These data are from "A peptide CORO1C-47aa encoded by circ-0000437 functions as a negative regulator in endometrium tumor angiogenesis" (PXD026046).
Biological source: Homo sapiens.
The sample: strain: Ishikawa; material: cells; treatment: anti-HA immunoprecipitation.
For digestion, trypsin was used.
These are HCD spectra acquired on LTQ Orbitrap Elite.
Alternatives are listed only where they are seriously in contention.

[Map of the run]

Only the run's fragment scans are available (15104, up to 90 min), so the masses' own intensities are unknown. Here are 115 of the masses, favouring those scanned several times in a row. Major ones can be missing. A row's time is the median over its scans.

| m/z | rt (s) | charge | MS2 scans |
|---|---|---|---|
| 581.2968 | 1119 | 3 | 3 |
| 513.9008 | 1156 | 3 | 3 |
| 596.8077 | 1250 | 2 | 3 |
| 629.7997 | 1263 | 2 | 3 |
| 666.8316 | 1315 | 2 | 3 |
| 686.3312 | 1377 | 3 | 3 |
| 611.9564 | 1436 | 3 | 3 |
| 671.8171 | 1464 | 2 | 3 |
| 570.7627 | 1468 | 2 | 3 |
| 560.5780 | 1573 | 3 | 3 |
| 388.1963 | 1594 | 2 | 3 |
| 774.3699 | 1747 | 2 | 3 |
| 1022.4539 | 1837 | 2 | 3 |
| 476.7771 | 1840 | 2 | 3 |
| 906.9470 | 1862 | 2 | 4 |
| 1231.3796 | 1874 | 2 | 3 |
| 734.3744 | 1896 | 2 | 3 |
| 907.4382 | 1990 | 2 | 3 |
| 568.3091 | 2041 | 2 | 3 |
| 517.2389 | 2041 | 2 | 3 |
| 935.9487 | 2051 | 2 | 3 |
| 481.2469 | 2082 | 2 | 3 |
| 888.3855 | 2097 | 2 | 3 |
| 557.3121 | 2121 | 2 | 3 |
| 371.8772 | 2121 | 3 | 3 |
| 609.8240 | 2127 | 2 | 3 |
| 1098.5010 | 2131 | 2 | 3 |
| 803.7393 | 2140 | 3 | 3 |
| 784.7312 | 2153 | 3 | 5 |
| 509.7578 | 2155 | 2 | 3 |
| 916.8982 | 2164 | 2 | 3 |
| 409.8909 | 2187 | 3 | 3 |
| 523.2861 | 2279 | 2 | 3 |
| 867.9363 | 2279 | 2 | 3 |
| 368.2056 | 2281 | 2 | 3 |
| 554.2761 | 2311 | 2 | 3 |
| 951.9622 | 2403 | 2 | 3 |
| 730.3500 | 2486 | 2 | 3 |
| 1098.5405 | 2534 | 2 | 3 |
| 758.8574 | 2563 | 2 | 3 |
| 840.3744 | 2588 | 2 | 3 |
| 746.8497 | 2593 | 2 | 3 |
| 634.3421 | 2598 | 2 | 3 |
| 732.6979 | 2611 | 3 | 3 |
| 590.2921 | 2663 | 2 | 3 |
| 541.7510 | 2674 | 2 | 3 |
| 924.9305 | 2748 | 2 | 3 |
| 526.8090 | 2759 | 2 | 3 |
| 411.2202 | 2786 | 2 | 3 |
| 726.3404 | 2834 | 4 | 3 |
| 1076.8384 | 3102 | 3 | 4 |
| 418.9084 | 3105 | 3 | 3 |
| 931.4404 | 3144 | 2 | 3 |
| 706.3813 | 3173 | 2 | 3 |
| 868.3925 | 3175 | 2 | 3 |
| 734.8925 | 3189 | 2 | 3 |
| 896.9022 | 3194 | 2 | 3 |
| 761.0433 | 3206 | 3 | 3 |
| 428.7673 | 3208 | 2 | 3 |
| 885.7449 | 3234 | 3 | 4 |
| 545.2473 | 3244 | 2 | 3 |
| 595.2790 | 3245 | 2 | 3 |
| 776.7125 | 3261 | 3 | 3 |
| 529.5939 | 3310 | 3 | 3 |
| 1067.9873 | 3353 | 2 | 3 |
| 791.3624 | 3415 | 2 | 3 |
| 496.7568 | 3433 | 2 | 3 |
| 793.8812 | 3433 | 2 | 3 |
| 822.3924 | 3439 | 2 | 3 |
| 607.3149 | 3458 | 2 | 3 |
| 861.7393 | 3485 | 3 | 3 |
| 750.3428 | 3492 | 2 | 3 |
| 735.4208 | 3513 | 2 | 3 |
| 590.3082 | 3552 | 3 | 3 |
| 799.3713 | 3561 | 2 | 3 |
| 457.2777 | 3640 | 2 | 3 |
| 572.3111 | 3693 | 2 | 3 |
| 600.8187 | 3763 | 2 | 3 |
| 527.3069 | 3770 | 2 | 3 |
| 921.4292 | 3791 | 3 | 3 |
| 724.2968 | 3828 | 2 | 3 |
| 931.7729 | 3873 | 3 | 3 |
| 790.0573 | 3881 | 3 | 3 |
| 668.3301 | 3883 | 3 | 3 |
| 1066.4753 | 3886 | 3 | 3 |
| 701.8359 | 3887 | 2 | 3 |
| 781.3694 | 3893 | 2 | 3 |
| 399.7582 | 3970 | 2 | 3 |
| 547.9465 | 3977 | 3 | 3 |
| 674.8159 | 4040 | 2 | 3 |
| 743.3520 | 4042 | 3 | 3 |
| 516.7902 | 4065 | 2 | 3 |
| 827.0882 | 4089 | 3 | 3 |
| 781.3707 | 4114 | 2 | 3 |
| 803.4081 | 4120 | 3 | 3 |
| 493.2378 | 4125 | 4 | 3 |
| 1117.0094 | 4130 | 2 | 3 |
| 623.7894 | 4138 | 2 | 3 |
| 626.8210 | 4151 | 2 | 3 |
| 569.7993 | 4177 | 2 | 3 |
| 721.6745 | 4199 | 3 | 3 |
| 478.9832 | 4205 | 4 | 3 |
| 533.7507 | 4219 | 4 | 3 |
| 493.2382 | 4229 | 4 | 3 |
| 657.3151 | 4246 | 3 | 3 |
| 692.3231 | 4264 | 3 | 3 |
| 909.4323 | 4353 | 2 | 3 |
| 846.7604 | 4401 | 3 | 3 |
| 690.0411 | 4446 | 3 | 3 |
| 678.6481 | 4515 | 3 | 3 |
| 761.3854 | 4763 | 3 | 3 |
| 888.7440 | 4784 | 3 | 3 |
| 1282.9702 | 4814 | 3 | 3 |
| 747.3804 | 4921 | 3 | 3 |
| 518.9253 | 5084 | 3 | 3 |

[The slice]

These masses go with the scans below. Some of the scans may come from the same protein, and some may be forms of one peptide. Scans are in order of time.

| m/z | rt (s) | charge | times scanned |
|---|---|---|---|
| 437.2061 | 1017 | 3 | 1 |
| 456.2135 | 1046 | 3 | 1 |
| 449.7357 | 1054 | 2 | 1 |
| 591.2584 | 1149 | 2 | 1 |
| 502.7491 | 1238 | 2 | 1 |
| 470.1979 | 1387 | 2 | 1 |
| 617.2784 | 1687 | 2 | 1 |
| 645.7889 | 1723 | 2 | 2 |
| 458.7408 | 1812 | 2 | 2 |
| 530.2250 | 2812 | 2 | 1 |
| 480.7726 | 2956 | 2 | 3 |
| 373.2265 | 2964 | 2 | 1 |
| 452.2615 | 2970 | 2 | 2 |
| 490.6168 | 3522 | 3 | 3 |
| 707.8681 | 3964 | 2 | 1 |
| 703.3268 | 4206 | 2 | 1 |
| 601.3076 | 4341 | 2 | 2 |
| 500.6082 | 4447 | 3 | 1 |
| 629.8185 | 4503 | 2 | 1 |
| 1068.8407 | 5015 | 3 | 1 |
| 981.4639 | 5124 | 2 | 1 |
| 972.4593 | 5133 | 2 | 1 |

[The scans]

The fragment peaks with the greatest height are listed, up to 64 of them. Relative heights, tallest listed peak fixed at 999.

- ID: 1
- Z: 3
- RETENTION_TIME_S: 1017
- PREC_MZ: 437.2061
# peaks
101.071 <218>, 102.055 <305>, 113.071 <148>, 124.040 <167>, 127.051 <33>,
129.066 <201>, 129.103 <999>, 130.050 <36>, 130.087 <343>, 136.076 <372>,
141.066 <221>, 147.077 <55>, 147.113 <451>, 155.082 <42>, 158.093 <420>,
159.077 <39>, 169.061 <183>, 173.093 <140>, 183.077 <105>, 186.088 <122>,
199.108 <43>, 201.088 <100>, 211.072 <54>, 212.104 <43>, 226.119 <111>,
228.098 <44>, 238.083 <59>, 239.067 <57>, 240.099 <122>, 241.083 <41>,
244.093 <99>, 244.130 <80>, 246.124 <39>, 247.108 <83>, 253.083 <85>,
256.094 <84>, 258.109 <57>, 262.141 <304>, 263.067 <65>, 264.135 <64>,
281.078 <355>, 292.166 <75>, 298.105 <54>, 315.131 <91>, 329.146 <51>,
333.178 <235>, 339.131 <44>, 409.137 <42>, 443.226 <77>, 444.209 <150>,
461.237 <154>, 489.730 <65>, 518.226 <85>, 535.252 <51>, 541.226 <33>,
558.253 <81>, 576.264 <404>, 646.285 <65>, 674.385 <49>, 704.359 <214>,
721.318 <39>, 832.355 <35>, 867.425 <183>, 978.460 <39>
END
Peptide candidates:
#1 NAEQYKDQADK (confidence 99%)
Source protein: Myosin-9 (MYH9, P35579)
Interpreted peaks:
y1: 147.113
y2: 262.141
y3: 333.178
y4: 461.237
y5: 576.264
y6: 704.359
y7: 867.425
b2: 186.088
b3: 315.131
y1-H2O: 129.103
y1-NH3: 130.087
y2-H2O: 244.130
y4-H2O: 443.226
y4-NH3: 444.209
y5-H2O: 558.253
y8-NH3: 978.460
y8-NH3++: 489.730
b2-NH3: 169.061
b3-NH3: 298.105
b7-NH3: 832.355
a2: 158.093
AE-CO internal: 173.093
AE-H2O internal: 183.077
AE internal: 201.088
EQ-H2O internal: 240.099
DQ internal: 244.093
EQ internal: 258.109
YK internal: 292.166
AEQ internal: 329.146
QYKD internal: 535.252
imm Q: 101.071
imm E: 102.055
imm Y: 136.076

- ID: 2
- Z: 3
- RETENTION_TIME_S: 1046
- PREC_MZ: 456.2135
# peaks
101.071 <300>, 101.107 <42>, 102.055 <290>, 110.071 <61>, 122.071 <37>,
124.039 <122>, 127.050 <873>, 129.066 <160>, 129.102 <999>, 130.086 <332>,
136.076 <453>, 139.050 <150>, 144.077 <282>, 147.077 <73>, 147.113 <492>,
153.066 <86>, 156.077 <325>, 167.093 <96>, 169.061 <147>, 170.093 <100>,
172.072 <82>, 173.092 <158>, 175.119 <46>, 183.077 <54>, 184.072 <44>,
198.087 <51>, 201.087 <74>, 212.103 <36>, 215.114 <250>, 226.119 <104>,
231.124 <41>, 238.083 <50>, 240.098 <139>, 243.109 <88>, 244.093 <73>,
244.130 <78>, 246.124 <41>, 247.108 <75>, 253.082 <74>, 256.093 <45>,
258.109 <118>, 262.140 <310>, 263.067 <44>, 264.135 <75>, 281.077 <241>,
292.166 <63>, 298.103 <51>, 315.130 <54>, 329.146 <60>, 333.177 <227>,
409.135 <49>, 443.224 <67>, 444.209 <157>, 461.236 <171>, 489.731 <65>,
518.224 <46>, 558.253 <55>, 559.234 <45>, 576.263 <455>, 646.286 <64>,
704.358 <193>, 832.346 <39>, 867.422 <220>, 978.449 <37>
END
Relative to scan 1, this peptide measures about 57.02 Da heavier. Shared peaks include scan 1's y1, y2, y3, y4, y5, y6 and y7. Moved by the same mass: that scan's b2 to 243.109.
Peptide candidates:
#1 (+57.02)-NAEQYKDQADK (confidence 85%)
Source protein: Myosin-9 (MYH9, P35579)
Interpreted peaks:
y1: 147.113
y2: 262.140
y3: 333.177
y3++: 167.093
y4: 461.236
y4++: 231.124
y5: 576.263
y6: 704.358
y7: 867.422
b1: 172.072
b2: 243.109
y1-H2O: 129.102
y1-NH3: 130.086
y2-H2O: 244.130
y4-H2O: 443.224
y4-NH3: 444.209
y5-H2O: 558.253
y5-NH3: 559.234
y8-NH3: 978.449
y8-NH3++: 489.731
a1: 144.077
a2: 215.114
AE-CO internal: 173.092
AE-H2O internal: 183.077
AE internal: 201.087
EQ-H2O internal: 240.098
DQ internal: 244.093
EQ internal: 258.109
YK internal: 292.166
DQA internal: 315.130
AEQ internal: 329.146
imm Q: 101.071
imm K: 101.107
imm E: 102.055
imm Y: 136.076

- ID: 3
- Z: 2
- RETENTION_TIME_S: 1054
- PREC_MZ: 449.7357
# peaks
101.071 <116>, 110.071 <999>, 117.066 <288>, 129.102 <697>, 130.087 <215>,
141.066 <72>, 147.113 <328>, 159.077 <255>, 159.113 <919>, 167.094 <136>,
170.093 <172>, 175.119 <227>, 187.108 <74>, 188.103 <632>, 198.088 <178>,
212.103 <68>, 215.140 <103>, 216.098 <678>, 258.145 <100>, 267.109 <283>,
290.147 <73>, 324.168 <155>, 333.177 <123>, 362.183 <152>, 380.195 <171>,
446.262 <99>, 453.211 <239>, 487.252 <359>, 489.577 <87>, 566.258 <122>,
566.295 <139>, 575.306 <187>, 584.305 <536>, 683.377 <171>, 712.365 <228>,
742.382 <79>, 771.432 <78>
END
Peptide candidates:
#1 SVHELE(+57.02)K (confidence 90%)
Source protein: Myosin-9 (MYH9, P35579)
Interpreted peaks:
y1: 147.113
y2: 333.177
y3: 446.262
y4: 575.306
y5: 712.365
b2: 187.108
b3: 324.168
b4: 453.211
b5: 566.295
y1-H2O: 129.102
y1-NH3: 130.087
a2: 159.113
HEL-H2O internal: 362.183
HEL internal: 380.195
HELE(+57.02) internal: 566.258
imm H: 110.071

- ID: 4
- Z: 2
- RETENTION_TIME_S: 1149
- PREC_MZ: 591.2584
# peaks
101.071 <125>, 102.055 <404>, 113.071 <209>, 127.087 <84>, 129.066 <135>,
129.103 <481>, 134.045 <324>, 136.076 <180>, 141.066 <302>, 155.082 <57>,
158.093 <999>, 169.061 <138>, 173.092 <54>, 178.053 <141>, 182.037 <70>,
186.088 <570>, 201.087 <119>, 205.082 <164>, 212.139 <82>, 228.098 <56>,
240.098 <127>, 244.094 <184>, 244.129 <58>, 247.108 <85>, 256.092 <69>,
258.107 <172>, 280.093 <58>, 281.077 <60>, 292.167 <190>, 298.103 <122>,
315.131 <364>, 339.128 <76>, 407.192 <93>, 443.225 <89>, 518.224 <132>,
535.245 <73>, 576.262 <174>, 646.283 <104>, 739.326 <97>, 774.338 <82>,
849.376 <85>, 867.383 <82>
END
Compared with scan 1, this peptide measures about 128.09 Da lighter. Recurring here: scan 1's b2 and b3. Moved by the same mass: that scan's y2 to 134.045 (y1 here), y3 to 205.082 (y2 here), y6 to 576.262 (y5 here), y7 to 739.326 (y6 here).
Peptide candidates:
#1 NAEQYKDQAD (confidence 99%)
Source protein: Myosin-9 (MYH9, P35579)
Interpreted peaks:
y1: 134.045
y2: 205.082
y5: 576.262
y6: 739.326
y7: 867.383
b2: 186.088
b3: 315.131
b7: 849.376
b2-NH3: 169.061
b3-NH3: 298.103
a2: 158.093
AE-CO internal: 173.092
AE internal: 201.087
EQ-H2O internal: 240.098
DQ internal: 244.094
KD internal: 244.129
EQ internal: 258.107
YK internal: 292.167
YKD internal: 407.192
KDQA internal: 443.225
imm Q: 101.071
imm E: 102.055
imm Y: 136.076

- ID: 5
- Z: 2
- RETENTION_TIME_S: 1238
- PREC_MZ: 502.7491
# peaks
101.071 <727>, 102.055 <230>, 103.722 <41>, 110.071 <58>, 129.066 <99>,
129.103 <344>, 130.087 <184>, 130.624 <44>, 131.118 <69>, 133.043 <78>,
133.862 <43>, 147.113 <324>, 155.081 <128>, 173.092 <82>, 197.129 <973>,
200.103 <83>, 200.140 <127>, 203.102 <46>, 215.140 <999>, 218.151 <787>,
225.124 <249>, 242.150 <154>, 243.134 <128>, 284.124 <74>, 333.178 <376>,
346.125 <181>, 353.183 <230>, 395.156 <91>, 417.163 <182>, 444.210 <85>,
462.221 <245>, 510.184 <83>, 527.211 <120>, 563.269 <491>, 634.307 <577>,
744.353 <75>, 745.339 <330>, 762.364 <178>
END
Peptide candidates:
#1 ELQATEDAK (confidence 99%)
Source protein: Myosin-9 (MYH9, P35579) (or a close relative)
Interpreted peaks:
y1: 147.113
y2: 218.151
y3: 333.178
y4: 462.221
y5: 563.269
y6: 634.307
y7: 762.364
b2: 243.134
y1-H2O: 129.103
y1-NH3: 130.087
y2-H2O: 200.140
y4-H2O: 444.210
y7-H2O: 744.353
y7-NH3: 745.339
b2-H2O: 225.124
b3-H2O: 353.183
a1: 102.055
a2: 215.140
AT-H2O internal: 155.081
AT internal: 173.092
QA internal: 200.103
LQ internal: 242.150
TED internal: 346.125
ATED internal: 417.163
imm Q: 101.071

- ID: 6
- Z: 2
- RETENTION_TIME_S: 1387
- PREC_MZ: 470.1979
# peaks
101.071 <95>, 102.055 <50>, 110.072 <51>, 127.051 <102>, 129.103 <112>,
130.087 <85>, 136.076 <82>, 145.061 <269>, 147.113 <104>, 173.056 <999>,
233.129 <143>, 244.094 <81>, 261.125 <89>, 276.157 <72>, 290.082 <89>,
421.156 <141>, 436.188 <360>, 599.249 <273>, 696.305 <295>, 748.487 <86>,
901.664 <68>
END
Peptide candidates:
#1 DGAPYC(+57.02)EK (confidence 99%)
Source protein: Actin-binding LIM protein 1 (ABLIM1, O14639)
Interpreted peaks:
y1: 147.113
y2: 276.157
y3: 436.188
y4: 599.249
y5: 696.305
b2: 173.056
b3: 244.094
y1-H2O: 129.103
y1-NH3: 130.087
a2: 145.061
PY-CO internal: 233.129
PY internal: 261.125
C(+57.02)E internal: 290.082
PYC(+57.02) internal: 421.156
imm E: 102.055
imm Y: 136.076

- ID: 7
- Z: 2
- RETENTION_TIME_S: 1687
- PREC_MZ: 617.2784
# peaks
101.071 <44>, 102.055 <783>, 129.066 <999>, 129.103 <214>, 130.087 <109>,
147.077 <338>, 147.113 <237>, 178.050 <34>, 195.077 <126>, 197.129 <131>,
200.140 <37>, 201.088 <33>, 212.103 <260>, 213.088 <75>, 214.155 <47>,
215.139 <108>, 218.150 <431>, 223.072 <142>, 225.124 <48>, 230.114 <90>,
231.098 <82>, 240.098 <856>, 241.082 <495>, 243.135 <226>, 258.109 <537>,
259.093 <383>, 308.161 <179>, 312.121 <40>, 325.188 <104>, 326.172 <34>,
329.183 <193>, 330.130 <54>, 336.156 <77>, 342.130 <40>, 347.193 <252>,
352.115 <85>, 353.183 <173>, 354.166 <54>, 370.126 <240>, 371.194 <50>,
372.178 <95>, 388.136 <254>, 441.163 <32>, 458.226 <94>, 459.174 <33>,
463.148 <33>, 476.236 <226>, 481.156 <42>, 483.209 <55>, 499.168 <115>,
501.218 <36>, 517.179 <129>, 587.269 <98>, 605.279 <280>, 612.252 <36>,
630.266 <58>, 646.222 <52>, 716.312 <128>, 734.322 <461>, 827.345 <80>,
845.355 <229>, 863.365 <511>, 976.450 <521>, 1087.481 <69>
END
Peptide candidates:
#1 EQLEEEEEAK (confidence 99%)
Source protein: Myosin-9 (MYH9, P35579)
Interpreted peaks:
y1: 147.113
y2: 218.150
y3: 347.193
y4: 476.236
y5: 605.279
y6: 734.322
y7: 863.365
y8: 976.450
b2: 258.109
b3: 371.194
y1-H2O: 129.103
y1-NH3: 130.087
y2-H2O: 200.140
y3-H2O: 329.183
y4-H2O: 458.226
y5-H2O: 587.269
y6-H2O: 716.312
y7-H2O: 845.355
y9-NH3: 1087.481
b2-H2O: 240.098
b2-NH3: 241.082
b3-H2O: 353.183
b3-NH3: 354.166
b4-NH3: 483.209
b5-NH3: 612.252
a1: 102.055
a2: 230.114
EA internal: 201.088
LE-CO internal: 215.139
LE-H2O internal: 225.124
EE-CO internal: 231.098
LE internal: 243.135
EE internal: 259.093
EEA-H2O internal: 312.121
EEA internal: 330.130
EEE-H2O internal: 370.126
LEE internal: 372.178
EEE internal: 388.136
EEEA internal: 459.174
LEEE internal: 501.218
EEEE internal: 517.179
imm Q: 101.071

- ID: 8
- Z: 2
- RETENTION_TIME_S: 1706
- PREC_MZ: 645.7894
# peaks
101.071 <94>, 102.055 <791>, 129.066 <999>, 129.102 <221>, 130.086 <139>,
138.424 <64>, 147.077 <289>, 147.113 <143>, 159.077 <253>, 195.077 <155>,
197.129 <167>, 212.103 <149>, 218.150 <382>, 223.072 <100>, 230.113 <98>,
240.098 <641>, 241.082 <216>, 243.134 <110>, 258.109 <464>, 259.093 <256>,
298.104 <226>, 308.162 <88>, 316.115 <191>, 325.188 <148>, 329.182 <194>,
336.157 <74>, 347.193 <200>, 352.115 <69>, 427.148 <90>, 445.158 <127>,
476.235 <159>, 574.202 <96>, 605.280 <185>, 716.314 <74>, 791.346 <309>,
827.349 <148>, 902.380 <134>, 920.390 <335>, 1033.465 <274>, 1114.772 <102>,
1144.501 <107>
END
Against scan 7, this peptide measures about 57.02 Da heavier. The peaks in common include scan 7's b2, y1, y2, y3, y4 and y5. Shifted by that mass: that scan's y6 to 791.346, y7 to 920.390, y8 to 1033.465.
Peptide candidates:
#1 EQLEE(+57.02)EEEAK (confidence 60%)
#2 EQLE(+57.02)EEEEAK (confidence 15%)
Source protein: Myosin-9 (MYH9, P35579), if the peptide is right
Interpreted peaks for the leading candidate:
y1: 147.113
y2: 218.150
y3: 347.193
y4: 476.235
y5: 605.280
y6: 791.346
y7: 920.390
y8: 1033.465
b2: 258.109
y1-H2O: 129.102
y1-NH3: 130.086
y3-H2O: 329.182
y7-H2O: 902.380
y9-NH3: 1144.501
b2-H2O: 240.098
b2-NH3: 241.082
a1: 102.055
a2: 230.113
LE internal: 243.134
EE internal: 259.093
EE(+57.02)-H2O internal: 298.104
EE(+57.02) internal: 316.115
EE(+57.02)E-H2O internal: 427.148
EE(+57.02)E internal: 445.158
EE(+57.02)EE internal: 574.202
imm Q: 101.071

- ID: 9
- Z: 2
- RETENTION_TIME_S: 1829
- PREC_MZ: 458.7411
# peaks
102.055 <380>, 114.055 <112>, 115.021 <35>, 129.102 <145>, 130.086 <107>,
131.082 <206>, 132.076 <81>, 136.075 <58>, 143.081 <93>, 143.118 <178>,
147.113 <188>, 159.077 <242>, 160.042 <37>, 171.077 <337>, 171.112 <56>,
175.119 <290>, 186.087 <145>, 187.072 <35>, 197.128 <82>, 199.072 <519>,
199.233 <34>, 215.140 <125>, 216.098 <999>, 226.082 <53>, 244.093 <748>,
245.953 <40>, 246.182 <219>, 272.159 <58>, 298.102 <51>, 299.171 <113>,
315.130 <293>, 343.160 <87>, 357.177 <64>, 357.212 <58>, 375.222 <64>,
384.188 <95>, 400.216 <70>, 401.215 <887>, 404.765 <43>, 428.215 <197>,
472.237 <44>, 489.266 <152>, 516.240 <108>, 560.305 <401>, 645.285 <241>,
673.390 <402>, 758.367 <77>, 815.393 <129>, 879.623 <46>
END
Peptide candidates:
#1 (+57.02)-GELANEVK (confidence 70%)
#2 GE(+57.02)LANEVK (confidence 5%)
Source protein: Myosin-9 (MYH9, P35579), if the peptide is right
Interpreted peaks for the leading candidate:
y1: 147.113
y2: 246.182
y3: 375.222
y4: 489.266
y5: 560.305
y6: 673.390
b2: 244.093
b3: 357.177
b4: 428.215
y1-H2O: 129.102
y1-NH3: 130.086
y3-H2O: 357.212
y4-NH3: 472.237
b2-H2O: 226.082
a2: 216.098
a4: 400.216
AN internal: 186.087
LAN internal: 299.171
ANE internal: 315.130
NEV internal: 343.160
imm E: 102.055

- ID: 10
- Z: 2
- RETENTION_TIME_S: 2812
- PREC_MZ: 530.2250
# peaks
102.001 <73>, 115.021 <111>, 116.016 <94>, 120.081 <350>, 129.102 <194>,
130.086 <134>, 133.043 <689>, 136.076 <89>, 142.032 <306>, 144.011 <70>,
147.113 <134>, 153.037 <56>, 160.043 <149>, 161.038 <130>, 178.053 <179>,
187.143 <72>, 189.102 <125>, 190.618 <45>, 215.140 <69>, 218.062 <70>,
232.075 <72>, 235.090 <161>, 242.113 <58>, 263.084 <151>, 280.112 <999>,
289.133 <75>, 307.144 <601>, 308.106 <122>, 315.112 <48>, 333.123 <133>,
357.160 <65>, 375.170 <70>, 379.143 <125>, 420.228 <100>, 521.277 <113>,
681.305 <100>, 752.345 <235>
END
Peptide candidates:
#1 C(+57.02)FAC(+57.02)TIC(+57.02)K (confidence 99%)
Source protein: Actin-binding LIM protein 1 (ABLIM1, O14639)
Interpreted peaks:
y1: 147.113
y2: 307.144
y3: 420.228
y4: 521.277
y5: 681.305
y6: 752.345
b2: 308.106
b3: 379.143
y1-H2O: 129.102
y1-NH3: 130.086
y2-H2O: 289.133
a1: 133.043
a2: 280.112
TI-CO internal: 187.143
TI internal: 215.140
AC(+57.02) internal: 232.075
AC(+57.02)T-H2O internal: 315.112
AC(+57.02)T internal: 333.123
C(+57.02)TI-H2O internal: 357.160
C(+57.02)TI internal: 375.170
imm F: 120.081

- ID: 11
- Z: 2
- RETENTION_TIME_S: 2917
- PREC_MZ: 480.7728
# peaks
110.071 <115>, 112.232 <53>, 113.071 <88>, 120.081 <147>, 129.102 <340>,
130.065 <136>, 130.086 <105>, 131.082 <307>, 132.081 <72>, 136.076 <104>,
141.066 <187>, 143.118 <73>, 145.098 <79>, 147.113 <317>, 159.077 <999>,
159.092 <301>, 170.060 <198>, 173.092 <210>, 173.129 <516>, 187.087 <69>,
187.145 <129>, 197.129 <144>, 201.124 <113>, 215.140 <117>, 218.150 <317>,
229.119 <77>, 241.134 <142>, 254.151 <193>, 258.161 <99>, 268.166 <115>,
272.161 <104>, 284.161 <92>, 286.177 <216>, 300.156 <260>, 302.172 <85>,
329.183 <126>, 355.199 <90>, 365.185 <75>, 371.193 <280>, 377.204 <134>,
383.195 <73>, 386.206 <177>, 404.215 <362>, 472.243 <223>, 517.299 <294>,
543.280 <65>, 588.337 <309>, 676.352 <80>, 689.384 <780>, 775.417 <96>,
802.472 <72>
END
Peptide candidates:
#1 ASITALE(+57.02)AK (confidence 90%)
Source protein: Myosin-9 (MYH9, P35579)
Interpreted peaks:
y1: 147.113
y2: 218.150
y3: 404.215
y4: 517.299
y5: 588.337
y6: 689.384
y7: 802.472
b2: 159.077
b3: 272.161
y1-H2O: 129.102
y1-NH3: 130.086
y2-NH3: 201.124
y3-H2O: 386.206
b2-H2O: 141.066
b3-H2O: 254.151
b4-H2O: 355.199
a2: 131.082
TA-CO internal: 145.098
TA internal: 173.092
IT-CO internal: 187.145
IT-H2O internal: 197.129
IT internal: 215.140
ITA-H2O internal: 268.166
SIT-H2O internal: 284.161
ITA internal: 286.177
LE(+57.02) internal: 300.156
SIT internal: 302.172
ALE(+57.02) internal: 371.193
TALE(+57.02) internal: 472.243

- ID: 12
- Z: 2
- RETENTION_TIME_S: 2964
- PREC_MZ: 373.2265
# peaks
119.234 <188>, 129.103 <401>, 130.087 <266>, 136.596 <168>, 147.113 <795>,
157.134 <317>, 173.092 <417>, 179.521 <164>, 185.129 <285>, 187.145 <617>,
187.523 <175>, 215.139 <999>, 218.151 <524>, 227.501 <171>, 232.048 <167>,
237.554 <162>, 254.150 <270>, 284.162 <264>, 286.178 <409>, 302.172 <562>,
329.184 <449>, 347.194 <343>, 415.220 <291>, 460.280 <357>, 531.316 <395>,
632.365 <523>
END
Peptide candidates:
#1 ITALEAK (confidence 99%)
Source protein: Myosin-9 (MYH9, P35579)
Interpreted peaks:
y1: 147.113
y2: 218.151
y3: 347.194
y4: 460.280
y5: 531.316
y6: 632.365
b2: 215.139
b3: 286.178
y1-H2O: 129.103
y1-NH3: 130.087
y3-H2O: 329.184
a2: 187.145
AL-CO internal: 157.134
TA internal: 173.092
AL internal: 185.129
TALE internal: 415.220

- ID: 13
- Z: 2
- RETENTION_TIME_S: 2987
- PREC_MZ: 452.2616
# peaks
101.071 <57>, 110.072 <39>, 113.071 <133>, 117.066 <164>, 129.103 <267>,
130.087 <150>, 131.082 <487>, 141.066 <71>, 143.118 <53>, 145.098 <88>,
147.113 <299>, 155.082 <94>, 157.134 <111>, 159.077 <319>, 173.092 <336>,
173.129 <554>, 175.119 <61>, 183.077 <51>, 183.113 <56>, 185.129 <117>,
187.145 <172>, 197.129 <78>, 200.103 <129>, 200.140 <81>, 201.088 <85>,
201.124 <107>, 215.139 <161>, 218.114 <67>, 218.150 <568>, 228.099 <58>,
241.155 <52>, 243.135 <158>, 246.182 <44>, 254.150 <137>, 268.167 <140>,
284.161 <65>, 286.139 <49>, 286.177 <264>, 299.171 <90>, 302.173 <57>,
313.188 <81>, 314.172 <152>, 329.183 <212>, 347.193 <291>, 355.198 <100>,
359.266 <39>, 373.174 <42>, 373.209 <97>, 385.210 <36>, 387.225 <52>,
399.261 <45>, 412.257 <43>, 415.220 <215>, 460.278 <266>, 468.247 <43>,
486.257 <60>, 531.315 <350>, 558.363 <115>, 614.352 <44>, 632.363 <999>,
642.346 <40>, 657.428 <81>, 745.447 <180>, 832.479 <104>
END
Compared with scan 11, this peptide measures about 57.02 Da lighter. The peaks in common include scan 11's b2, y1 and y2. Shifted by that mass: that scan's y3 to 347.193, y4 to 460.278, y5 to 531.315, y6 to 632.363, y7 to 745.447.
Peptide candidates:
#1 ASITALEAK (confidence 99%)
Source protein: Myosin-9 (MYH9, P35579)
Interpreted peaks:
y1: 147.113
y2: 218.150
y3: 347.193
y4: 460.278
y5: 531.315
y6: 632.363
y7: 745.447
y8: 832.479
b2: 159.077
b4: 373.209
y1-H2O: 129.103
y1-NH3: 130.087
y2-H2O: 200.140
y2-NH3: 201.124
y3-H2O: 329.183
y6-H2O: 614.352
b2-H2O: 141.066
b3-H2O: 254.150
b4-H2O: 355.198
a2: 131.082
TA-CO internal: 145.098
TA-H2O internal: 155.082
AL-CO internal: 157.134
TA internal: 173.092
EA-H2O internal: 183.077
AL internal: 185.129
IT-CO internal: 187.145
IT-H2O internal: 197.129
EA internal: 201.088
IT internal: 215.139
LE internal: 243.135
ITA-H2O internal: 268.167
SIT-H2O internal: 284.161
ITA internal: 286.177
SIT internal: 302.173
ALE internal: 314.172
ALEA internal: 385.210
ITAL internal: 399.261
TALE internal: 415.220

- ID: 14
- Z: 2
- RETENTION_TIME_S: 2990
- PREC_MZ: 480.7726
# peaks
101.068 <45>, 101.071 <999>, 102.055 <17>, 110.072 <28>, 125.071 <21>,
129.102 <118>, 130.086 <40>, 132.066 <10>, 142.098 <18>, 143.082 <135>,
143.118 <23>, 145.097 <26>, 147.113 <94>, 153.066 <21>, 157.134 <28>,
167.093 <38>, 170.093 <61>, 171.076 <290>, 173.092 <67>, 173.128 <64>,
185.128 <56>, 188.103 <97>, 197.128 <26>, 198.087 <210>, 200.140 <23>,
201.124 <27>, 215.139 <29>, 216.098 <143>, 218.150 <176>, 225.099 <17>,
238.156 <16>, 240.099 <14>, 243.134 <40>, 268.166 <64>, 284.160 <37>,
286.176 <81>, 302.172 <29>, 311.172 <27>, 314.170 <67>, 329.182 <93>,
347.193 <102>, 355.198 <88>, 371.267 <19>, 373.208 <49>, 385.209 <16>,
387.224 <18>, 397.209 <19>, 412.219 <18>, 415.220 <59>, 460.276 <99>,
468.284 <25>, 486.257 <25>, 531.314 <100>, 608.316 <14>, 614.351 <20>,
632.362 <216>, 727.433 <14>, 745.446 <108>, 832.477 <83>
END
Against scan 13, this peptide measures about 57.02 Da heavier. Shared peaks include scan 13's y1, y2, y3, y4, y5, y6, y7 and y8. Moved by the same mass: that scan's b2 to 216.098.
Peptide candidates:
#1 (+57.02)-ASITALEAK (confidence 85%)
Source protein: Myosin-9 (MYH9, P35579)
Interpreted peaks:
y1: 147.113
y2: 218.150
y3: 347.193
y4: 460.276
y5: 531.314
y6: 632.362
y7: 745.446
y8: 832.477
b2: 216.098
b3: 329.182
b6: 614.351
y1-H2O: 129.102
y1-NH3: 130.086
y2-H2O: 200.140
y2-NH3: 201.124
y7-H2O: 727.433
b2-H2O: 198.087
b3-H2O: 311.172
b4-H2O: 412.219
a1: 101.071
a2: 188.103
TA-CO internal: 145.097
AL-CO internal: 157.134
TA internal: 173.092
AL internal: 185.128
IT-H2O internal: 197.128
IT internal: 215.139
LE internal: 243.134
ITA-H2O internal: 268.166
SIT-H2O internal: 284.160
ITA internal: 286.176
SIT internal: 302.172
ALE internal: 314.170
SITA internal: 373.208
ALEA internal: 385.209
TALE internal: 415.220
imm E: 102.055

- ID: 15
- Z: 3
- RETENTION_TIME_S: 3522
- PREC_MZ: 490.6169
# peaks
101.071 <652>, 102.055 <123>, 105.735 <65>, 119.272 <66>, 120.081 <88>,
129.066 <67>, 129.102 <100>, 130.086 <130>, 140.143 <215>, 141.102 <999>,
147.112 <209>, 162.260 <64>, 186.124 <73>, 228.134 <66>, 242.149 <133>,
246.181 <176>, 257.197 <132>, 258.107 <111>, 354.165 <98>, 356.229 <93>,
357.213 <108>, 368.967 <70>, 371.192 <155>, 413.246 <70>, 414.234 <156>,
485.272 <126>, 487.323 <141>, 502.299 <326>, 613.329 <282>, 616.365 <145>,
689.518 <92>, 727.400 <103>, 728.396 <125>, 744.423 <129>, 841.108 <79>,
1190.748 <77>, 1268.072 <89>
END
Peptide candidates:
#1 (+57.02)-KVEAQLQELQVK (confidence 90%)
Source protein: Myosin-9 (MYH9, P35579)
Interpreted peaks:
y1: 147.112
y2: 246.181
y4: 487.323
y5: 616.365
y6: 744.423
b1: 186.124
b3: 414.234
b4: 485.272
b5: 613.329
y1-H2O: 129.102
y1-NH3: 130.086
y3-H2O: 356.229
y3-NH3: 357.213
y6-NH3: 727.400
a2: 257.197
LQE internal: 371.192
imm Q: 101.071
imm E: 102.055

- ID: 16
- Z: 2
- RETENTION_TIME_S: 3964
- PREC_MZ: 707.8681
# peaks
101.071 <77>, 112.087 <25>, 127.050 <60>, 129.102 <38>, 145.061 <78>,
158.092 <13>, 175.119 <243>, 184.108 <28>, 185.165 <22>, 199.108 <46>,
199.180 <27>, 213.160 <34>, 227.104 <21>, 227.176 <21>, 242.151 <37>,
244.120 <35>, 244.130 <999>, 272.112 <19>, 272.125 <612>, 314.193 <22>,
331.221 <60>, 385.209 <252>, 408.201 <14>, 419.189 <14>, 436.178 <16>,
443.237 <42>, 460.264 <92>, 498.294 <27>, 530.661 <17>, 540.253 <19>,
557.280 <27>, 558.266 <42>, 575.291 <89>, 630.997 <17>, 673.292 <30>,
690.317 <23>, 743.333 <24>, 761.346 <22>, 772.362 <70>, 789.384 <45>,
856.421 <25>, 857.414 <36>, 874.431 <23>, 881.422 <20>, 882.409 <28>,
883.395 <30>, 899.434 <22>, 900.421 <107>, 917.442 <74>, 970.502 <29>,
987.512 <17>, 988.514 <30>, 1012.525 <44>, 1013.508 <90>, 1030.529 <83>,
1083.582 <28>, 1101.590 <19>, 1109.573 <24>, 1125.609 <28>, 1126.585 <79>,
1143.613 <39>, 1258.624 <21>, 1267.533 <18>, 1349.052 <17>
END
Peptide candidates:
#1 (+57.02)-DVLLQVDDERR (confidence 65%)
Source protein: Myosin-9 (MYH9, P35579), if the peptide is right
Interpreted peaks:
y1: 175.119
y2: 331.221
y3: 460.264
y4: 575.291
y5: 690.317
y6: 789.384
y7: 917.442
y8: 1030.529
y9: 1143.613
b2: 272.125
b3: 385.209
b4: 498.294
y1-NH3: 158.092
y2-NH3: 314.193
y3-NH3: 443.237
y4-H2O: 557.280
y4-NH3: 558.266
y5-NH3: 673.292
y6-NH3: 772.362
y7-H2O: 899.434
y7-NH3: 900.421
y8-H2O: 1012.525
y8-NH3: 1013.508
y9-H2O: 1125.609
y9-NH3: 1126.585
a1: 145.061
a2: 244.130
VL-CO internal: 185.165
LL-CO internal: 199.180
VL internal: 213.160
LL internal: 227.176
LQ internal: 242.151
imm Q: 101.071
imm R-NH3: 112.087

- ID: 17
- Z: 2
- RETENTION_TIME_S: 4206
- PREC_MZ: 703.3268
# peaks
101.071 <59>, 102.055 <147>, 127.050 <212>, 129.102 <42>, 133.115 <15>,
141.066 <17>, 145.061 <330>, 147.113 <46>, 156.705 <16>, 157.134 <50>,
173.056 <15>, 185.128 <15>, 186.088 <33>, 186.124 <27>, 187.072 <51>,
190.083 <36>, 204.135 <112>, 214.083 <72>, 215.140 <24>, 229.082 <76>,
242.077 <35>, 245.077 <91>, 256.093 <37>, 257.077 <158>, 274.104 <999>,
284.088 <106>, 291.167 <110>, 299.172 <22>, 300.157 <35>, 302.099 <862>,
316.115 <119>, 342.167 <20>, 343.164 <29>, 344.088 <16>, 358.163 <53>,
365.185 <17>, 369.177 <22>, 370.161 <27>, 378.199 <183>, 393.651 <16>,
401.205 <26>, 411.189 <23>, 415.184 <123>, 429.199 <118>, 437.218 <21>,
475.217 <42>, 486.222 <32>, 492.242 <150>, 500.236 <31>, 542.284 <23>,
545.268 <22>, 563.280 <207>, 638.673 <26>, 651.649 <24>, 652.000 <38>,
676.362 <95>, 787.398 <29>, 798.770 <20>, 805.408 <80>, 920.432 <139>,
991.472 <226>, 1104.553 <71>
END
Peptide candidates:
#1 (+57.02)-DELADEIANSSGK (confidence 80%)
#2 D(+57.02)ELADEIANSSGK (confidence 10%)
Source protein: Myosin-9 (MYH9, P35579)
Interpreted peaks for the leading candidate:
y1: 147.113
y2: 204.135
y3: 291.167
y4: 378.199
y5: 492.242
y6: 563.280
y7: 676.362
y8: 805.408
y9: 920.432
y10: 991.472
y11: 1104.553
b1: 173.056
b2: 302.099
b3: 415.184
b4: 486.222
y1-H2O: 129.102
y2-H2O: 186.124
y5-NH3: 475.217
y6-H2O: 545.268
y8-H2O: 787.398
b2-H2O: 284.088
a1: 145.061
a2: 274.104
LA-CO internal: 157.134
LA internal: 185.128
AN internal: 186.088
AD internal: 187.072
DE internal: 245.077
IAN internal: 299.172
LAD internal: 300.157
ADE internal: 316.115
DEI internal: 358.163
ELAD internal: 429.199
imm E: 102.055

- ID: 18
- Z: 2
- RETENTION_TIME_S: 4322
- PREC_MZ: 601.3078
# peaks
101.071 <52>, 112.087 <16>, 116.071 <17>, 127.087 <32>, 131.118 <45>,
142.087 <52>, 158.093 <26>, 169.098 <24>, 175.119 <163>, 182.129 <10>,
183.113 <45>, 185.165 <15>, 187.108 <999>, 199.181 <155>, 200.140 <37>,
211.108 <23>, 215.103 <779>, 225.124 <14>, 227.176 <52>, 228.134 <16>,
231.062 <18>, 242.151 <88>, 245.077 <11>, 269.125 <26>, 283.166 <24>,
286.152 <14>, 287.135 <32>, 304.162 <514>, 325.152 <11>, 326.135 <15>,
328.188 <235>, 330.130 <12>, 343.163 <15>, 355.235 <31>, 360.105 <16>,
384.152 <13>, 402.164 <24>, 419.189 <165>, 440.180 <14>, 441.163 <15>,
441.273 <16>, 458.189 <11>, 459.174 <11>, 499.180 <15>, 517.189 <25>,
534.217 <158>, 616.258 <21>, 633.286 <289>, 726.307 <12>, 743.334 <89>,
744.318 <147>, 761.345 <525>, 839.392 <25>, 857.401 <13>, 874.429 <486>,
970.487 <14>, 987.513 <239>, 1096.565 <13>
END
Peptide candidates:
#1 DVLLQVDDER (confidence 99%)
Source protein: Myosin-9 (MYH9, P35579)
Interpreted peaks:
y1: 175.119
y2: 304.162
y3: 419.189
y4: 534.217
y5: 633.286
y6: 761.345
y7: 874.429
y8: 987.513
b2: 215.103
b3: 328.188
b4: 441.273
y1-NH3: 158.093
y2-H2O: 286.152
y2-NH3: 287.135
y3-NH3: 402.164
y4-NH3: 517.189
y5-NH3: 616.258
y6-H2O: 743.334
y6-NH3: 744.318
y7-NH3: 857.401
y8-NH3: 970.487
a2: 187.108
LL-CO internal: 199.181
QV-CO internal: 200.140
LL internal: 227.176
QV internal: 228.134
DD internal: 231.062
LQ internal: 242.151
DE internal: 245.077
VDD internal: 330.130
QVD internal: 343.163
LLQ internal: 355.235
DDE internal: 360.105
QVDD internal: 458.189
VDDE internal: 459.174
imm Q: 101.071
imm R-NH3: 112.087

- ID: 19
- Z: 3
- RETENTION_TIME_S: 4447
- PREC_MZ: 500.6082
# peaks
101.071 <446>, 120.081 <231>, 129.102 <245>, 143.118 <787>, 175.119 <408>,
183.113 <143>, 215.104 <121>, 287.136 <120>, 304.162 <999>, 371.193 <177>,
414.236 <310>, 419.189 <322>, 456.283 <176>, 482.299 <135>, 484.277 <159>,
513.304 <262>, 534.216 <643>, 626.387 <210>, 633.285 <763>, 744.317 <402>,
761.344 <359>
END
Compared with scan 18, this peptide measures about 298.20 Da heavier. The peaks in common include that scan's y1, y2, y3, y4, y5 and y6. Shifted by that mass: that scan's b2 to 513.304 (b4 here), b3 to 626.387 (b5 here).
Peptide candidates:
#1 (+57.02)-LKDVLLQVDDER (confidence 70%)
Source protein: Myosin-9 (MYH9, P35579), if the peptide is right
Interpreted peaks:
y1: 175.119
y2: 304.162
y3: 419.189
y4: 534.216
y5: 633.285
y6: 761.344
b3: 414.236
b4: 513.304
b5: 626.387
y2-NH3: 287.136
y6-NH3: 744.317
a1: 143.118
DV internal: 215.104
KDVL internal: 456.283
imm Q: 101.071

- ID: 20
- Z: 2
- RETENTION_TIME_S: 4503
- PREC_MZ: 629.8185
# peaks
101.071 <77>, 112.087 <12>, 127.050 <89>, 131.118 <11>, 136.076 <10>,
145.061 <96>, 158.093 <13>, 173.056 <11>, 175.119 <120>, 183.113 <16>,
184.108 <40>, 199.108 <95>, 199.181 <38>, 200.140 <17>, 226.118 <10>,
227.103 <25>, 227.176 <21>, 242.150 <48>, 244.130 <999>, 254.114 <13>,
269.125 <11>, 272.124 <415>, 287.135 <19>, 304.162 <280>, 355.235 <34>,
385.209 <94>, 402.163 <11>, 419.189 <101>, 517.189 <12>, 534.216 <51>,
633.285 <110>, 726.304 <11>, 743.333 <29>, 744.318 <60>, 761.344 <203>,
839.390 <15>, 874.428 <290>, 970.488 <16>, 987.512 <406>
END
Compared with scan 18, the neutral mass is about 57.02 Da heavier. Recurring here: scan 18's y1, y2, y3, y4, y5, y6, y7 and y8. Moved by the same mass: scan 18's b2 to 272.124, b3 to 385.209.
Peptide candidates:
#1 (+57.02)-DVLLQVDDER (confidence 75%)
#2 D(+57.02)VLLQVDDER (confidence 10%)
Source protein: Myosin-9 (MYH9, P35579)
Interpreted peaks for the leading candidate:
y1: 175.119
y2: 304.162
y3: 419.189
y4: 534.216
y5: 633.285
y6: 761.344
y7: 874.428
y8: 987.512
b1: 173.056
b2: 272.124
b3: 385.209
y1-NH3: 158.093
y2-NH3: 287.135
y3-NH3: 402.163
y4-NH3: 517.189
y6-H2O: 743.333
y6-NH3: 744.318
y8-NH3: 970.488
b2-H2O: 254.114
a1: 145.061
a2: 244.130
LL-CO internal: 199.181
LL internal: 227.176
LQ internal: 242.150
LLQ internal: 355.235
imm Q: 101.071
imm R-NH3: 112.087

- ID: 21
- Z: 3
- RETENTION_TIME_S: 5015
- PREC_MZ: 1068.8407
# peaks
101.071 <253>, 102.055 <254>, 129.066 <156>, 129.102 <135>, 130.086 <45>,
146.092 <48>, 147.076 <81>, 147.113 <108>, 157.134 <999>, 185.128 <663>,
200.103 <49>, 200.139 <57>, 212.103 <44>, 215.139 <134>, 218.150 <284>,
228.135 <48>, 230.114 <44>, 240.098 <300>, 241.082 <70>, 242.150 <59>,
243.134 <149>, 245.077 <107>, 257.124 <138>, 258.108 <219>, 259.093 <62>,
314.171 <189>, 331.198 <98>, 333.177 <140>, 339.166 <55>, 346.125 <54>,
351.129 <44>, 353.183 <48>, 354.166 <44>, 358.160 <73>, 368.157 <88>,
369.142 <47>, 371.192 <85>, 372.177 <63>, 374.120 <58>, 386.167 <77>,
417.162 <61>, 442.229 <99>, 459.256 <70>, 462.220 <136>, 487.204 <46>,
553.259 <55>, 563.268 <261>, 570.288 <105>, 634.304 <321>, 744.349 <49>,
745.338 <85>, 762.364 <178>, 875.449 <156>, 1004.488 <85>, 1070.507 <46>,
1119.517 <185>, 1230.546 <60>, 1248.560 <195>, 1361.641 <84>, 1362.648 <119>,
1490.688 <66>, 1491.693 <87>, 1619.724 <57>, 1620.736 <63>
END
Peptide candidates:
#1 ALEQQVE(+57.02)EMKTQLEELEDELQATEDAK (confidence 20%)
#2 ALEQQVEE(+57.02)MKTQLEELEDELQATEDAK (confidence 20%)
#3 ALEQQVEEM(+57.02)KTQLEELEDELQATEDAK (confidence 10%)
Source protein: Myosin-9 (MYH9, P35579), if the peptide is right
Interpreted peaks for the leading candidate:
y1: 147.113
y2: 218.150
y3: 333.177
y4: 462.220
y5: 563.268
y6: 634.304
y7: 762.364
y8: 875.449
y9: 1004.488
y10: 1119.517
y11: 1248.560
y12: 1361.641
y13: 1490.688
y14: 1619.724
b2: 185.128
b3: 314.171
b4: 442.229
b5: 570.288
y1-H2O: 129.102
y1-NH3: 130.086
y2-H2O: 200.139
y7-H2O: 744.349
y7-NH3: 745.338
y11-H2O: 1230.546
b5-NH3: 553.259
a2: 157.134
QA internal: 200.103
TQ-H2O internal: 212.103
LE-CO internal: 215.139
QV internal: 228.135
TQ internal: 230.114
EQ-H2O internal: 240.098
EE-H2O internal: 241.082
QL internal: 242.150
LE internal: 243.134
ED internal: 245.077
QQ internal: 257.124
EQ internal: 258.108
EE internal: 259.093
TED internal: 346.125
LEQ-H2O internal: 353.183
LEE-H2O internal: 354.166
LED internal: 358.160
EQQ-H2O internal: 368.157
LEQ internal: 371.192
LEE internal: 372.177
EDE internal: 374.120
EQQ internal: 386.167
ATED internal: 417.162
ELED internal: 487.204
imm Q: 101.071
imm E: 102.055
y12 isotope: 1362.648
y13 isotope: 1491.693
y14 isotope: 1620.736

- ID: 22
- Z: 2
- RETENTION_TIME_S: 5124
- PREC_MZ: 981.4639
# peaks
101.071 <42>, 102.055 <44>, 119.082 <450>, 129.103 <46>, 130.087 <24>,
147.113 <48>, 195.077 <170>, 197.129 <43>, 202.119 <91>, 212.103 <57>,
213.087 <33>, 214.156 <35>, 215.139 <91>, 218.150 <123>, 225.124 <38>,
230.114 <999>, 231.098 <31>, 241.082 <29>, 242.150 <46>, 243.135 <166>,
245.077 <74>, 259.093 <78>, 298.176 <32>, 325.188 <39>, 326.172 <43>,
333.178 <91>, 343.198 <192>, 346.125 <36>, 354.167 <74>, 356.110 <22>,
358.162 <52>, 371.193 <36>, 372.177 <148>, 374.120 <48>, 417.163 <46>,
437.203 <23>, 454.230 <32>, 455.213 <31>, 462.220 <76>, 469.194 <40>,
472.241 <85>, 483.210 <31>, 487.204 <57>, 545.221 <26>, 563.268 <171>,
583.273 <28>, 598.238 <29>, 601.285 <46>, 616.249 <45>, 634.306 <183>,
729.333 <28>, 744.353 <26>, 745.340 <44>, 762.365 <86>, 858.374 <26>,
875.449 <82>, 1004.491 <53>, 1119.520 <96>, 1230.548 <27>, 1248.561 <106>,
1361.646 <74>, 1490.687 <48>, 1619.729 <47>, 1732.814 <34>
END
Relative to scan 5, the neutral mass is about 957.43 Da heavier. Recurring here: scan 5's y1, y2, y3, y4, y5, y6 and y7.
Peptide candidates:
#1 TQLEELEDELQATEDAK (confidence 99%)
Source protein: Myosin-9 (MYH9, P35579) (or a close relative)
Interpreted peaks:
y1: 147.113
y2: 218.150
y3: 333.178
y4: 462.220
y5: 563.268
y6: 634.306
y7: 762.365
y8: 875.449
y9: 1004.491
y10: 1119.520
y11: 1248.561
y12: 1361.646
y13: 1490.687
y14: 1619.729
y15: 1732.814
b2: 230.114
b3: 343.198
b4: 472.241
b5: 601.285
y1-H2O: 129.103
y1-NH3: 130.087
y7-H2O: 744.353
y7-NH3: 745.340
y11-H2O: 1230.548
b2-H2O: 212.103
b2-NH3: 213.087
b3-H2O: 325.188
b3-NH3: 326.172
b4-H2O: 454.230
b4-NH3: 455.213
b5-H2O: 583.273
a2: 202.119
QL-CO internal: 214.156
LE-CO internal: 215.139
LE-H2O internal: 225.124
TE internal: 231.098
EE-H2O internal: 241.082
QL internal: 242.150
LE internal: 243.135
ED internal: 245.077
EE internal: 259.093
TED internal: 346.125
LEE-H2O internal: 354.167
EDE-H2O internal: 356.110
LED internal: 358.162
QLE internal: 371.193
LEE internal: 372.177
EDE internal: 374.120
ATED internal: 417.163
ELED internal: 487.204
imm Q: 101.071
imm E: 102.055

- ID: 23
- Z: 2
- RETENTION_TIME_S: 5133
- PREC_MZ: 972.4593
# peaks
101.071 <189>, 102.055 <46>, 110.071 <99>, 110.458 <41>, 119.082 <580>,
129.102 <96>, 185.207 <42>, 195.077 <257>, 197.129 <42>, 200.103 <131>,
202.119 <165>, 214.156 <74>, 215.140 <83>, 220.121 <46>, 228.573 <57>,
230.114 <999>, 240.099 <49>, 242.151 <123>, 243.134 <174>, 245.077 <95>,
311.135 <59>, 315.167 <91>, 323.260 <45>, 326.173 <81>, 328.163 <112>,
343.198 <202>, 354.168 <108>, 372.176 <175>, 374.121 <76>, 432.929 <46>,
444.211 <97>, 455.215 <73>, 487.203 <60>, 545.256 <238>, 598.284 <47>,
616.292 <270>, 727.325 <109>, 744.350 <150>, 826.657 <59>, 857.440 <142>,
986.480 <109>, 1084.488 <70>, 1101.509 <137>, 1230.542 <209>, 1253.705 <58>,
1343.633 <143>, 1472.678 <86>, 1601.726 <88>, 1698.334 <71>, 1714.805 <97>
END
Compared with scan 22, this peptide measures about 18.01 Da lighter. The peaks in common include that scan's b2 and b3. Moved by the same mass: that scan's y3 to 315.167, y4 to 444.211, y5 to 545.256, y6 to 616.292, y7 to 744.350.
Peptide candidates:
#1 TQLEELEDELQATED(-18.01)AK (confidence 85%)
Source protein: Myosin-9 (MYH9, P35579) (or a close relative)
Interpreted peaks:
y3: 315.167
y4: 444.211
y5: 545.256
y6: 616.292
y7: 744.350
y8: 857.440
y9: 986.480
y10: 1101.509
y11: 1230.542
y12: 1343.633
y13: 1472.678
y14: 1601.726
y15: 1714.805
b2: 230.114
b3: 343.198
y1-H2O: 129.102
y6-H2O: 598.284
y7-NH3: 727.325
y10-NH3: 1084.488
b3-NH3: 326.173
b4-NH3: 455.215
a2: 202.119
QA internal: 200.103
QL-CO internal: 214.156
LE-CO internal: 215.140
QL internal: 242.151
LE internal: 243.134
ED internal: 245.077
LEE-H2O internal: 354.168
LEE internal: 372.176
EDE internal: 374.121
ELED internal: 487.203
imm Q: 101.071
imm E: 102.055

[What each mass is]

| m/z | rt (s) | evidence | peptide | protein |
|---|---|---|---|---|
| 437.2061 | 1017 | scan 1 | NAEQYKDQADK | MYH9 |
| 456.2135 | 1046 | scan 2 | (+57.02)-NAEQYKDQADK | MYH9 |
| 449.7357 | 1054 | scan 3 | SVHELE(+57.02)K | MYH9 |
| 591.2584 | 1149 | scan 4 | NAEQYKDQAD | MYH9 |
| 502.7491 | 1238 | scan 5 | ELQATEDAK | MYH9 (or a close relative) |
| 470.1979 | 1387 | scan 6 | DGAPYC(+57.02)EK | ABLIM1 |
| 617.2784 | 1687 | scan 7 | EQLEEEEEAK | MYH9 |
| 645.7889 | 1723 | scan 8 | EQLEE(+57.02)EEEAK (uncertain) | MYH9, if the peptide is right |
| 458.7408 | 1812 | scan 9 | (+57.02)-GELANEVK (uncertain) | MYH9, if the peptide is right |
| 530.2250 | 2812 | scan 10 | C(+57.02)FAC(+57.02)TIC(+57.02)K | ABLIM1 |
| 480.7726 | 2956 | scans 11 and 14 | ASITALE(+57.02)AK | MYH9 |
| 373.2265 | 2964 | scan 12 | ITALEAK | MYH9 |
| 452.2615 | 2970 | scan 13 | ASITALEAK | MYH9 |
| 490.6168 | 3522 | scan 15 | (+57.02)-KVEAQLQELQVK | MYH9 |
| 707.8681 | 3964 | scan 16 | (+57.02)-DVLLQVDDERR (uncertain) | MYH9, if the peptide is right |
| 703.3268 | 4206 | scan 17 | (+57.02)-DELADEIANSSGK (site uncertain) | MYH9 |
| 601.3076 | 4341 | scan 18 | DVLLQVDDER | MYH9 |
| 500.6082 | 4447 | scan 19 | (+57.02)-LKDVLLQVDDER (uncertain) | MYH9, if the peptide is right |
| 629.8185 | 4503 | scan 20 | (+57.02)-DVLLQVDDER (site uncertain) | MYH9 |
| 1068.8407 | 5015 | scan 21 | ALEQQVE(+57.02)EMKTQLEELEDELQATEDAK (only a guess) | MYH9, if the peptide is right |
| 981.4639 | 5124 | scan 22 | TQLEELEDELQATEDAK | MYH9 (or a close relative) |
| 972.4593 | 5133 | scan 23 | TQLEELEDELQATED(-18.01)AK | MYH9 (or a close relative) |

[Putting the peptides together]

- Scans 1, 2, 3, 4, 5, 7, 11, 12, 13, 14, 15, 17, 18, 20, 22 and 23: 11 peptides of Myosin-9 (MYH9, P35579). These scans cover residues 1249-1260, 1343-1352, 1519-1525, 1539-1555, 1704-1716, 1807-1815, 1846-1855 and 1857-1867 of its 1960 residues. 2 of the peptides could also come from a close relative. Scans 8, 9, 16, 19 and 21 may belong here too.
- Scans 6 and 10: 2 peptides of Actin-binding LIM protein 1 (ABLIM1, O14639). These scans cover residues 181-188 and 268-275 of its 778 residues.